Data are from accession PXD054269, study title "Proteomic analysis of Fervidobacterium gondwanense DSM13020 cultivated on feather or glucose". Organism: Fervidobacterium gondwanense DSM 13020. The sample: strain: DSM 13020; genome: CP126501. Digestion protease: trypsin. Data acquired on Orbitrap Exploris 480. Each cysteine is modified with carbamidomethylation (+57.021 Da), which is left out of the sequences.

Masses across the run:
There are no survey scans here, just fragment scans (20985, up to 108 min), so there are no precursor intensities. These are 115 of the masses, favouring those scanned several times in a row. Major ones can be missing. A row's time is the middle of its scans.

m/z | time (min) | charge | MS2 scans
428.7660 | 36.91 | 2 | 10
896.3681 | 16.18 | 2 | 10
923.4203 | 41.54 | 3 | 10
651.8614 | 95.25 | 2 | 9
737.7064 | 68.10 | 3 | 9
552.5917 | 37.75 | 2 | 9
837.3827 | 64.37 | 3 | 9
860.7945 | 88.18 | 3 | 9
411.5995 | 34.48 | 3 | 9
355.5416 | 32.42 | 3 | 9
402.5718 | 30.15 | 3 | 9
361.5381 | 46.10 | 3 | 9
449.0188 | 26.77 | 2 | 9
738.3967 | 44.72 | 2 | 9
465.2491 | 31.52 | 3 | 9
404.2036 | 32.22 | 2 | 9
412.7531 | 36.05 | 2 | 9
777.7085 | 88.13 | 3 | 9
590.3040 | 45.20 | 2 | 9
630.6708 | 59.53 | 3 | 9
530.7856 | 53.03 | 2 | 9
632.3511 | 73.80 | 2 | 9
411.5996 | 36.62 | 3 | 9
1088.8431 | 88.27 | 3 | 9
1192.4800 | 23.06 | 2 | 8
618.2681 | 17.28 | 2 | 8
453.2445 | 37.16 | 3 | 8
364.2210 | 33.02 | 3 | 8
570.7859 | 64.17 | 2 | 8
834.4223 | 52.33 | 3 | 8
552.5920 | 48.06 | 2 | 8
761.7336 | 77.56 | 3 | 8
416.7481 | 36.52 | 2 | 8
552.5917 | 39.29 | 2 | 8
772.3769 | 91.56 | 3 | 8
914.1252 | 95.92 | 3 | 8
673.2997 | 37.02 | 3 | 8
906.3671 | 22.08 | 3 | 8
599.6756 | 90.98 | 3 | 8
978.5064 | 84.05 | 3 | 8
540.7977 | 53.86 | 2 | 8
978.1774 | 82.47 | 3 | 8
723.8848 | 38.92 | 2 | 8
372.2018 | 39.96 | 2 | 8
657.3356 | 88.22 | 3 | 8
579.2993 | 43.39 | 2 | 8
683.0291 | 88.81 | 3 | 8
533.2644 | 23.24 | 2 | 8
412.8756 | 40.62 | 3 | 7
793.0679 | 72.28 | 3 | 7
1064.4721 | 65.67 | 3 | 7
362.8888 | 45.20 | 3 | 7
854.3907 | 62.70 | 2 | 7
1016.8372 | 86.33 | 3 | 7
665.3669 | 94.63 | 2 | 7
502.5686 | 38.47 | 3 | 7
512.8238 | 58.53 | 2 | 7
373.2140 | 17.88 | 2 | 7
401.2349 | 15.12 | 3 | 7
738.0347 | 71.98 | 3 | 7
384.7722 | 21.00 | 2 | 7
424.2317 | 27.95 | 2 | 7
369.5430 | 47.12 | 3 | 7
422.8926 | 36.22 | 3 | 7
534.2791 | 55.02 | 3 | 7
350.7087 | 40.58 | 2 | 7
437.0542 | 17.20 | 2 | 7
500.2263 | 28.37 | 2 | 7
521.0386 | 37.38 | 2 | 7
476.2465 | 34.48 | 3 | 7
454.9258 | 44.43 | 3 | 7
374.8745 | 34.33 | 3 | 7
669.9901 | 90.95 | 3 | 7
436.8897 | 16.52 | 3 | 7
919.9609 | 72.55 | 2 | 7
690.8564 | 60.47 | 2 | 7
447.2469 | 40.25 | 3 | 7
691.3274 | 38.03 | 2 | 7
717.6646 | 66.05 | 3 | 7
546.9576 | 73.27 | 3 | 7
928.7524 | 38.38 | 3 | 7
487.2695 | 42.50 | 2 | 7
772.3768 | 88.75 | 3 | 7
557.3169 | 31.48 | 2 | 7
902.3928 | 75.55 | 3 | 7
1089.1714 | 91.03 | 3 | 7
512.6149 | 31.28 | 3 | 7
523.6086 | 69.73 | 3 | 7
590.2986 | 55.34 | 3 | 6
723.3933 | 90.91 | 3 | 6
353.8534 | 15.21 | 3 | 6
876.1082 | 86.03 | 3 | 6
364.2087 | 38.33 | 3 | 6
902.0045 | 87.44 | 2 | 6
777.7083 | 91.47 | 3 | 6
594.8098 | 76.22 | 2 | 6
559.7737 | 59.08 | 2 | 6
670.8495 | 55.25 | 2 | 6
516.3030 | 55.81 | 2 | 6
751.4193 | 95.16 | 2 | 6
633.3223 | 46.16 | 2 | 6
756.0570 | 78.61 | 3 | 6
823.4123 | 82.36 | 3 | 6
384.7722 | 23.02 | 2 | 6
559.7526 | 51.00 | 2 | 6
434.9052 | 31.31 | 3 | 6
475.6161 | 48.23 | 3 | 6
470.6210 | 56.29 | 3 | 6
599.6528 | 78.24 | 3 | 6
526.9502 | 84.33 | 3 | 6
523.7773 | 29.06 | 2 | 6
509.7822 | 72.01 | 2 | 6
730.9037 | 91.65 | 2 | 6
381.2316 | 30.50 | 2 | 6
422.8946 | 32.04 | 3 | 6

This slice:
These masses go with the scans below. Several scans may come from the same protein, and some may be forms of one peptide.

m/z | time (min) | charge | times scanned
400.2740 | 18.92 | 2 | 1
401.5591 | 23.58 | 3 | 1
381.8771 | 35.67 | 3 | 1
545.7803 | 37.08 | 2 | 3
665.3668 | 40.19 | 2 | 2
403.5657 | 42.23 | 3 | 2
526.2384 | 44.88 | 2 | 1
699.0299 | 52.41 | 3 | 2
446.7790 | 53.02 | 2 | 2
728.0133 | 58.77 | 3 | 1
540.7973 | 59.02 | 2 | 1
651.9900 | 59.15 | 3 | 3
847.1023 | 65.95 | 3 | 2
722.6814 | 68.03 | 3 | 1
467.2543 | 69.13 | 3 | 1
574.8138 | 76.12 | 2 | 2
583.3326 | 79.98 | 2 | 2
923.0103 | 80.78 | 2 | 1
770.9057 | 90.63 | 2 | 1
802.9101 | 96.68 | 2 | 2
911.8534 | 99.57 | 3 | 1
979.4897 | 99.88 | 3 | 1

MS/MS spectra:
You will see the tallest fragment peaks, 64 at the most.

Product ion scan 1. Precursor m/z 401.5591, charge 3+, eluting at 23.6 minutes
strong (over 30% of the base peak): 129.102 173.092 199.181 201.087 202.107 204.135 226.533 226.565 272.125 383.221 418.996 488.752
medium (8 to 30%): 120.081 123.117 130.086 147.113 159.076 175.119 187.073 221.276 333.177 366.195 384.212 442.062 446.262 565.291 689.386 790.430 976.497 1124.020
Matches:
#1 LIGETKDIEGK - 0.99
Protein: Probable glycine dehydrogenase (decarboxylating) subunit 1 (gcvPA, A0A1M7SI17)
Peak assignments: 147.11 y1, 204.14 y2, 333.18 y3, 446.26 y4, 689.39 y6, 790.43 y7, 976.50 y9, 488.75 y9 2+, 129.10 y1-H2O, 130.09 y1-NH3, 199.18 a2

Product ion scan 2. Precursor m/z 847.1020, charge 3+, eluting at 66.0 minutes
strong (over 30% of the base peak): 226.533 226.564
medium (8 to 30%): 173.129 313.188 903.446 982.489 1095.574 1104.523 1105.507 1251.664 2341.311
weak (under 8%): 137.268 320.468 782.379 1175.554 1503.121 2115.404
Matches:
#1 SINPSKPEEIVGIANSANEELAEK - 0.90
Protein: L-glutamate gamma-semialdehyde dehydrogenase (SAMN02745226_00308, A0A1M7RXH5)
Peak assignments: 903.45 y8, 1104.52 y10, 1175.55 y11, 982.49 b9, 1095.57 b10, 1251.66 b12, 173.13 a2, 313.19 int PSK

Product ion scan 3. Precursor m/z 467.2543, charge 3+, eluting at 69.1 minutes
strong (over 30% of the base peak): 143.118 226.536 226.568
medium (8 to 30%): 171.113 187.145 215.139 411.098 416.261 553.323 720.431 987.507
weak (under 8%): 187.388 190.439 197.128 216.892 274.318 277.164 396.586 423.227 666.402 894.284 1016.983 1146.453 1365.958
Matches:
#1 AVEITFWHGLAR - 0.85
Protein: Carbohydrate ABC transporter substrate-binding protein, CUT1 family (SAMN02745226_01499, A0A1M7T3M6)
Peak assignments: 416.26 y4, 553.32 y5, 277.16 y5 2+, 987.51 y8, 171.11 b2, 143.12 a2

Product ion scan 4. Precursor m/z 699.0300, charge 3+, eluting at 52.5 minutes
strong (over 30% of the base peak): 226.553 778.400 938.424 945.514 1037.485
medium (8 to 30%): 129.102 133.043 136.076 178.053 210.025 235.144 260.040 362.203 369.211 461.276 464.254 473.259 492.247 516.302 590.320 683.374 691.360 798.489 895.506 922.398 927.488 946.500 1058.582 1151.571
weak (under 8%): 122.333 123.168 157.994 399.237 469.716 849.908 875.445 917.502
Matches:
#1 VYKELGPSALVCSTEVNTK - 0.90
Protein: Probable glycine dehydrogenase (decarboxylating) subunit 1 (gcvPA, A0A1M7SI17)
Peak assignments: 362.20 y3, 461.28 y4, 590.32 y5, 691.36 y6, 778.40 y7, 938.42 y8, 469.72 y8 2+, 1037.49 y9, 945.51 b9, 473.26 b9 2+, 1058.58 b10, 129.10 y1-H2O, 927.49 b9-H2O, 464.25 b9-H2O 2+, 235.14 a2, 369.21 int PSAL, 133.04 imm(C(cam)), 136.08 imm(Y)

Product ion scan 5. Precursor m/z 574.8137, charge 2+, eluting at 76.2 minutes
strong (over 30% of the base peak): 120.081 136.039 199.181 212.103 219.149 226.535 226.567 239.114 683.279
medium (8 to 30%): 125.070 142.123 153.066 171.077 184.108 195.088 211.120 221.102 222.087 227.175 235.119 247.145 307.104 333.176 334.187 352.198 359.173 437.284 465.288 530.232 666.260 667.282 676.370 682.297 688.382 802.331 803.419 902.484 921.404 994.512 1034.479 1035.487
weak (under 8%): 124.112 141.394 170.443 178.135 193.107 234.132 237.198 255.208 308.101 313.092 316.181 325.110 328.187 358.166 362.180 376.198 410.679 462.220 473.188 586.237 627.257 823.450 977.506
Matches:
#1 VFVDLLEDAK - 0.99
Protein: Carbohydrate ABC transporter substrate-binding protein, CUT1 family (SAMN02745226_01499, A0A1M7T3M6)
Peak assignments: 333.18 y3, 462.22 y4, 688.38 y6, 803.42 y7, 902.48 y8, 247.15 b2, 219.15 a2, 120.08 imm(F)

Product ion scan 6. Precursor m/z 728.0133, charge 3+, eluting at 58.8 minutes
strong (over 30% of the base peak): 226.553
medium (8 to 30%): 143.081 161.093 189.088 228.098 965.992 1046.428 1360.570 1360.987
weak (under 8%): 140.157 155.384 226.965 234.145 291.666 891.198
Matches:
#1 STGALVGVHPFGGFNM[Oxidation]SGTDSK - 0.60
Protein: L-glutamate gamma-semialdehyde dehydrogenase (SAMN02745226_00308, A0A1M7RXH5), if the peptide is right
Peak assignments: 234.15 y2, 1360.57 y13, 189.09 b2, 228.10 b3-H2O, 161.09 a2

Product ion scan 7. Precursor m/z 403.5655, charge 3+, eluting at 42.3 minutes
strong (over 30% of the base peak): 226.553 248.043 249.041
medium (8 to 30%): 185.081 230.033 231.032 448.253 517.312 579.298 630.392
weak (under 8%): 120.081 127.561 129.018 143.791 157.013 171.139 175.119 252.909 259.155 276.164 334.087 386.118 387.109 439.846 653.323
Matches:
#1 KGYVMILQTR - 0.99
Protein: Probable glycine dehydrogenase (decarboxylating) subunit 1 (gcvPA, A0A1M7SI17)
Peak assignments: 175.12 y1, 276.16 y2, 517.31 y4, 259.16 y4 2+, 630.39 y5, 448.25 b4, 579.30 b5

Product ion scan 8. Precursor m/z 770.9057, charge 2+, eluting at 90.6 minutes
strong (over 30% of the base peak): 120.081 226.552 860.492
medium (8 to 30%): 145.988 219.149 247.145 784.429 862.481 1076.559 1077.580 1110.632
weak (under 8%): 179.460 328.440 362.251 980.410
Matches:
#1 FVFATDPGVIEAFK - 0.60
Protein: Carbohydrate ABC transporter substrate-binding protein, CUT1 family (SAMN02745226_01499, A0A1M7T3M6), if the peptide is right
Peak assignments: 860.49 y8, 1076.56 y10, 247.15 b2, 219.15 a2, 120.08 imm(F)

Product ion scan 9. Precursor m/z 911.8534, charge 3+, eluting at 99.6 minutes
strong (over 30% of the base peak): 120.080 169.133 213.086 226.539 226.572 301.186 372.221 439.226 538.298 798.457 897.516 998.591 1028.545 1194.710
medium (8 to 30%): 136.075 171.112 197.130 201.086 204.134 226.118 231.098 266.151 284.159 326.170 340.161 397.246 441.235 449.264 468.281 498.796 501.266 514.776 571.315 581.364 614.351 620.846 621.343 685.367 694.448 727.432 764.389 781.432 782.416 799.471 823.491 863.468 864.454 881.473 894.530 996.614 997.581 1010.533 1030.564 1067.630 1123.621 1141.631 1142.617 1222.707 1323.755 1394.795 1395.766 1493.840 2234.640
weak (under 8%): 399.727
Matches:
#1 ETIPQNVVFIVVAEPVSLALLEAPGK - 0.99
Protein: Probable glycine dehydrogenase (decarboxylating) subunit 1 (gcvPA, A0A1M7SI17)
Peak assignments: 204.13 y2, 301.19 y3, 372.22 y4, 501.27 y5, 614.35 y6, 727.43 y7, 998.59 y10, 1194.71 y12, 1323.76 y13, 1394.80 y14, 1493.84 y15, 231.10 b2, 441.24 b4, 782.42 b7, 881.47 b8, 1028.55 b9, 1141.63 b10, 284.16 y3-NH3, 894.53 y9-NH3, 213.09 b2-H2O, 326.17 b3-H2O, 764.39 b7-H2O, 863.47 b8-H2O, 864.45 b8-NH3, 1010.53 b9-H2O, 1123.62 b10-H2O, 169.13 int PV-CO, 171.11 int VA, 197.13 int PV, 201.09 int AE, 226.12 int PQ, 340.16 int PQN, 397.25 int PVSL, 468.28 int PVSLA, 538.30 int PQNVV, 581.36 int PVSLAL, 685.37 int PQNVVF, 120.08 imm(F)

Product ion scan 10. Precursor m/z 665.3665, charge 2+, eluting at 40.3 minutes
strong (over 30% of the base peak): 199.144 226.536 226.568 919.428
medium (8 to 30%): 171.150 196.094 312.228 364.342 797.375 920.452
Matches:
#1 VVIVPAAETDSTK - 0.90
Protein: Carbohydrate ABC transporter substrate-binding protein, CUT1 family (SAMN02745226_01499, A0A1M7T3M6)
Peak assignments: 919.43 y9, 199.14 b2, 312.23 b3, 171.15 a2

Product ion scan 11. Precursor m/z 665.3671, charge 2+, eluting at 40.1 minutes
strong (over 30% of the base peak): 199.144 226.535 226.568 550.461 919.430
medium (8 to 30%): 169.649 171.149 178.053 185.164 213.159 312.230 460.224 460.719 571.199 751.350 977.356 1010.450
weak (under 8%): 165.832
Matches:
#1 VVIVPAAETDSTK - 0.90
Protein: Carbohydrate ABC transporter substrate-binding protein, CUT1 family (SAMN02745226_01499, A0A1M7T3M6)
Peak assignments: 751.35 y7, 460.22 y9 2+, 199.14 b2, 312.23 b3, 171.15 a2, 185.16 int VI-CO, 213.16 int VI

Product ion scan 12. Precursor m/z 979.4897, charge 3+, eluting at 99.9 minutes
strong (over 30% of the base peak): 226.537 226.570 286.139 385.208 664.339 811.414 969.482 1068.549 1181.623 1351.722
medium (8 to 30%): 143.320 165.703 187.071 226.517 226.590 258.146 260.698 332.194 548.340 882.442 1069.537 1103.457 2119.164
Matches:
#1 DAVVVDETADLDAAAEGIIVSAFGFQGQK - 0.90
Protein: L-glutamate gamma-semialdehyde dehydrogenase (SAMN02745226_00308, A0A1M7RXH5)
Peak assignments: 332.19 y3, 664.34 y6, 811.41 y7, 882.44 y8, 969.48 y9, 1068.55 y10, 1181.62 y11, 1351.72 y13, 187.07 b2, 286.14 b3, 385.21 b4, 258.15 a3

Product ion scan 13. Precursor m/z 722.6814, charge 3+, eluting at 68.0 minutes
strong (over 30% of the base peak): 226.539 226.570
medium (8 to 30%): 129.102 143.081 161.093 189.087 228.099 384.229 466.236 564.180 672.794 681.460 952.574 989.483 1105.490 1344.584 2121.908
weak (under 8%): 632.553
Matches:
#1 STGALVGVHPFGGFNMSGTDSK - 0.60
Protein: L-glutamate gamma-semialdehyde dehydrogenase (SAMN02745226_00308, A0A1M7RXH5), if the peptide is right
Peak assignments: 1344.58 y13, 672.79 y13 2+, 989.48 y20 2+, 189.09 b2, 129.10 y1-H2O, 228.10 b3-H2O, 161.09 a2

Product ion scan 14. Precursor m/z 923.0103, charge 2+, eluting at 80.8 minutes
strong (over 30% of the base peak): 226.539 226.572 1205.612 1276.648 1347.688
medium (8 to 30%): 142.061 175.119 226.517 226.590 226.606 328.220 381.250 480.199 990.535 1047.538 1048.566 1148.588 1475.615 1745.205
Matches:
#1 LLTAVAAGTGPDLVYIDR - 0.90
Protein: Carbohydrate ABC transporter substrate-binding protein, CUT1 family (SAMN02745226_01499, A0A1M7T3M6)
Peak assignments: 175.12 y1, 990.54 y8, 1047.54 y9, 1148.59 y10, 1205.61 y11, 1276.65 y12, 1347.69 y13, 328.22 b3, 381.25 b4-H2O

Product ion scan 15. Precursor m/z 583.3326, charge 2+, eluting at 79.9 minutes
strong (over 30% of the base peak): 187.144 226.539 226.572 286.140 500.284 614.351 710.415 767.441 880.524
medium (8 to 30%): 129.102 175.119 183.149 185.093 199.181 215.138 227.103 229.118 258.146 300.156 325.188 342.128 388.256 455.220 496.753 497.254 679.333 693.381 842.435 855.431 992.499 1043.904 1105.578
Matches:
#1 DGILGPIPIDR - 0.99
Protein: Probable glycine dehydrogenase (decarboxylating) subunit 1 (gcvPA, A0A1M7SI17)
Peak assignments: 175.12 y1, 500.28 y4, 710.42 y6, 767.44 y7, 880.52 y8, 286.14 b3, 258.15 a3, 229.12 int ID

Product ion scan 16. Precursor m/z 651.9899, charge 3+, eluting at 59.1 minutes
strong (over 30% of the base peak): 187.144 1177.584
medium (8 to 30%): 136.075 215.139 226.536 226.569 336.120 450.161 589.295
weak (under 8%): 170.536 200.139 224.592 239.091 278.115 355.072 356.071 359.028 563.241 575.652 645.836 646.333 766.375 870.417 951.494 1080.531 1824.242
Matches:
#1 TIDGYNIPEGKDEFTVR - 0.90
Protein: Probable glycine dehydrogenase (decarboxylating) subunit 1 (gcvPA, A0A1M7SI17)
Peak assignments: 766.38 y6, 951.49 y8, 1080.53 y9, 1177.58 y10, 589.30 y10 2+, 645.84 y11 2+, 870.42 y15 2+, 215.14 b2, 187.14 a2, 278.12 int YN, 336.12 int DGY, 450.16 int DGYN, 136.08 imm(Y), 646.33 y11 2+ isotope

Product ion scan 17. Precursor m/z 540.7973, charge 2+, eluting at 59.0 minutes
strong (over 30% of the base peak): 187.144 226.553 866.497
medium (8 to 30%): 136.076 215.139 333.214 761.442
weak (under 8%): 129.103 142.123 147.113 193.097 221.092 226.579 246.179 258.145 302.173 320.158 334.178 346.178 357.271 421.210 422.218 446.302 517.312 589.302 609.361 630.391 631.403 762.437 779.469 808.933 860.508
Relative to scan 7, this peptide measures about 128.09 Da lighter. Recurring here: that scan's y4 and y5. Moved by the same mass: that scan's b4 to 320.16 (b3 here).
Matches:
#1 GYVMILQTR - 0.98
Protein: Probable glycine dehydrogenase (decarboxylating) subunit 1 (gcvPA, A0A1M7SI17)
Peak assignments: 517.31 y4, 630.39 y5, 761.44 y6, 860.51 y7, 221.09 b2, 320.16 b3, 193.10 a2, 136.08 imm(Y)
Looks chimeric with: TISGIYLSVK, charge 2, m/z 540.82; its peaks: 147.11 y1, 215.14 b2, 302.17 b3, 333.21 y3, 446.30 y4, 609.36 y5, 779.47 y7, 866.50 y8

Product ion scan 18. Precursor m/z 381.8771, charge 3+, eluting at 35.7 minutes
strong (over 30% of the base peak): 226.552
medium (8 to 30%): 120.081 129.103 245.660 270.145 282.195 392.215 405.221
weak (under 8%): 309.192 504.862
Matches:
#1 TRFISFTGSK - 0.90
Protein: L-glutamate gamma-semialdehyde dehydrogenase (SAMN02745226_00308, A0A1M7RXH5)
Peak assignments: 392.22 y4, 270.15 y5 2+, 405.22 b3, 129.10 y1-H2O, 120.08 imm(F)

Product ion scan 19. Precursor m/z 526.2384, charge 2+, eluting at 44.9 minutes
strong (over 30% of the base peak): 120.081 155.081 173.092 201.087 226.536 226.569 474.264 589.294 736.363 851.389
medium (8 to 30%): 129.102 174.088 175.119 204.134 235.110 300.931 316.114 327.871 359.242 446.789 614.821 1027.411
Matches:
#1 AEDFDDALR - 0.99
Protein: L-glutamate gamma-semialdehyde dehydrogenase (SAMN02745226_00308, A0A1M7RXH5)
Peak assignments: 175.12 y1, 359.24 y3, 474.26 y4, 589.29 y5, 736.36 y6, 851.39 y7, 201.09 b2, 316.11 b3, 173.09 a2, 120.08 imm(F)

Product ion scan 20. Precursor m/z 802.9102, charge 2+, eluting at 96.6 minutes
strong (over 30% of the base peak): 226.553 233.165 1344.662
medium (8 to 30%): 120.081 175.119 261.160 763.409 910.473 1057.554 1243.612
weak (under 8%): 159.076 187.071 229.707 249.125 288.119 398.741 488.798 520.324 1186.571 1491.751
Matches:
#1 IFTGEFFNEFVVR - 0.99
Protein: Probable glycine dehydrogenase (decarboxylating) subunit 1 (gcvPA, A0A1M7SI17)
Peak assignments: 175.12 y1, 520.32 y4, 763.41 y6, 910.47 y7, 1057.55 y8, 1186.57 y9, 1243.61 y10, 1344.66 y11, 261.16 b2, 233.17 a2, 159.08 int TG, 187.07 int GE, 249.13 int FT, 288.12 int TGE, 120.08 imm(F)

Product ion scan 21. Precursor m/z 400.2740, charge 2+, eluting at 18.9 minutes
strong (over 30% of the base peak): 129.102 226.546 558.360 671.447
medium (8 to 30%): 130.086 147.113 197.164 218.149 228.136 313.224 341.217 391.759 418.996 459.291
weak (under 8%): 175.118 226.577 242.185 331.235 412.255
Matches:
#1 KLVGALAK - 0.99
Protein: Probable glycine dehydrogenase (decarboxylating) subunit 1 (gcvPA, A0A1M7SI17)
Peak assignments: 147.11 y1, 218.15 y2, 331.24 y3, 459.29 y5, 558.36 y6, 671.45 y7, 242.19 b2, 129.10 y1-H2O, 130.09 y1-NH3, 313.22 y3-H2O, 391.76 precursor-NH3 2+, 228.14 int VGA, 341.22 int LVGA

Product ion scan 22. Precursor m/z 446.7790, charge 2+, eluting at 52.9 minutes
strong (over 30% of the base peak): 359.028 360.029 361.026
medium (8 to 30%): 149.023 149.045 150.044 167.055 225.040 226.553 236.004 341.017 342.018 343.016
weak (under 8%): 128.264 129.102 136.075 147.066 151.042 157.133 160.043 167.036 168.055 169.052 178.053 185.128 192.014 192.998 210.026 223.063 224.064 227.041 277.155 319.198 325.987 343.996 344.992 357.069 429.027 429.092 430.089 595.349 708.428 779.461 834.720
Matches:
#1 LALYIATK - 0.90
Protein: Carbohydrate ABC transporter substrate-binding protein, CUT1 family (SAMN02745226_01499, A0A1M7T3M6)
Peak assignments: 319.20 y3, 595.35 y5, 708.43 y6, 779.46 y7, 185.13 b2, 129.10 y1-H2O, 157.13 a2, 136.08 imm(Y)

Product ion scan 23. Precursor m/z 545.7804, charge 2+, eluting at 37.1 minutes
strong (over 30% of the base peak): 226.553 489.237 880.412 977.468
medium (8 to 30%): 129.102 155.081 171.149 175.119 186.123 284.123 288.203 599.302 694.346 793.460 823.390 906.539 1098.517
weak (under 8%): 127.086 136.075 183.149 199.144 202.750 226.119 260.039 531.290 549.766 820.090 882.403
Matches:
#1 IPGEYNELR - 0.99
Protein: L-glutamate gamma-semialdehyde dehydrogenase (SAMN02745226_00308, A0A1M7RXH5)
Peak assignments: 175.12 y1, 288.20 y2, 531.29 y4, 694.35 y5, 823.39 y6, 880.41 y7, 977.47 y8, 489.24 y8 2+, 183.15 a2, 127.09 int PG-CO, 155.08 int PG, 284.12 int PGE, 136.08 imm(Y)

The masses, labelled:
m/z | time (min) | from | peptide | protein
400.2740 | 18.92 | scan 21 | KLVGALAK | gcvPA
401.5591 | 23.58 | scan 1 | LIGETKDIEGK | gcvPA
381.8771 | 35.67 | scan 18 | TRFISFTGSK | L-glutamate gamma-semialdehyde dehydrogenase (A0A1M7RXH5)
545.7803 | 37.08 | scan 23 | IPGEYNELR | L-glutamate gamma-semialdehyde dehydrogenase (A0A1M7RXH5)
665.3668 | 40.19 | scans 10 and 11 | VVIVPAAETDSTK | Carbohydrate ABC transporter substrate-binding protein, CUT1 family (A0A1M7T3M6)
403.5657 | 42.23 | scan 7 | KGYVMILQTR | gcvPA
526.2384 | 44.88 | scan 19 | AEDFDDALR | L-glutamate gamma-semialdehyde dehydrogenase (A0A1M7RXH5)
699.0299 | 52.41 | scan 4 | VYKELGPSALVCSTEVNTK | gcvPA
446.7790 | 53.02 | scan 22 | LALYIATK | Carbohydrate ABC transporter substrate-binding protein, CUT1 family (A0A1M7T3M6)
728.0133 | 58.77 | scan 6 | STGALVGVHPFGGFNM[Oxidation]SGTDSK (uncertain) | L-glutamate gamma-semialdehyde dehydrogenase (A0A1M7RXH5), if the peptide is right
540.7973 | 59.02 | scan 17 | GYVMILQTR | gcvPA
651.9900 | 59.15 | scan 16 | TIDGYNIPEGKDEFTVR | gcvPA
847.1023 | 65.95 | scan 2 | SINPSKPEEIVGIANSANEELAEK | L-glutamate gamma-semialdehyde dehydrogenase (A0A1M7RXH5)
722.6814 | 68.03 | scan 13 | STGALVGVHPFGGFNMSGTDSK (uncertain) | L-glutamate gamma-semialdehyde dehydrogenase (A0A1M7RXH5), if the peptide is right
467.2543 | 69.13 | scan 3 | AVEITFWHGLAR | Carbohydrate ABC transporter substrate-binding protein, CUT1 family (A0A1M7T3M6)
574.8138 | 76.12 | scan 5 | VFVDLLEDAK | Carbohydrate ABC transporter substrate-binding protein, CUT1 family (A0A1M7T3M6)
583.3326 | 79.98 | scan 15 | DGILGPIPIDR | gcvPA
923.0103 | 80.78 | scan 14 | LLTAVAAGTGPDLVYIDR | Carbohydrate ABC transporter substrate-binding protein, CUT1 family (A0A1M7T3M6)
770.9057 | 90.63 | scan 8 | FVFATDPGVIEAFK (uncertain) | Carbohydrate ABC transporter substrate-binding protein, CUT1 family (A0A1M7T3M6), if the peptide is right
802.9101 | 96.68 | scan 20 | IFTGEFFNEFVVR | gcvPA
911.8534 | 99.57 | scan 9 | ETIPQNVVFIVVAEPVSLALLEAPGK | gcvPA
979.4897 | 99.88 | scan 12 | DAVVVDETADLDAAAEGIIVSAFGFQGQK | L-glutamate gamma-semialdehyde dehydrogenase (A0A1M7RXH5)

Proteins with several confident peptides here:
- Scans 1, 4, 7, 9, 15, 16, 17, 20 and 21: 9 peptides of Probable glycine dehydrogenase (decarboxylating) subunit 1 (gcvPA, A0A1M7SI17). These scans cover residues 34-58, 225-250, 291-311, 373-385 and 400-429 of its 441 residues.
- Scans 2, 12, 18, 19 and 23: 5 peptides of L-glutamate gamma-semialdehyde dehydrogenase (SAMN02745226_00308, A0A1M7RXH5). These scans cover residues 62-85, 168-176, 259-268, 299-327 and 436-444 of its 524 residues. Scans 6 and 13 may belong here too.
- Scans 3, 5, 10, 11, 14 and 22: 5 peptides of Carbohydrate ABC transporter substrate-binding protein, CUT1 family (SAMN02745226_01499, A0A1M7T3M6). These scans cover residues 23-34, 59-89, 324-331 and 362-371 of its 423 residues. Scan 8 may belong here too.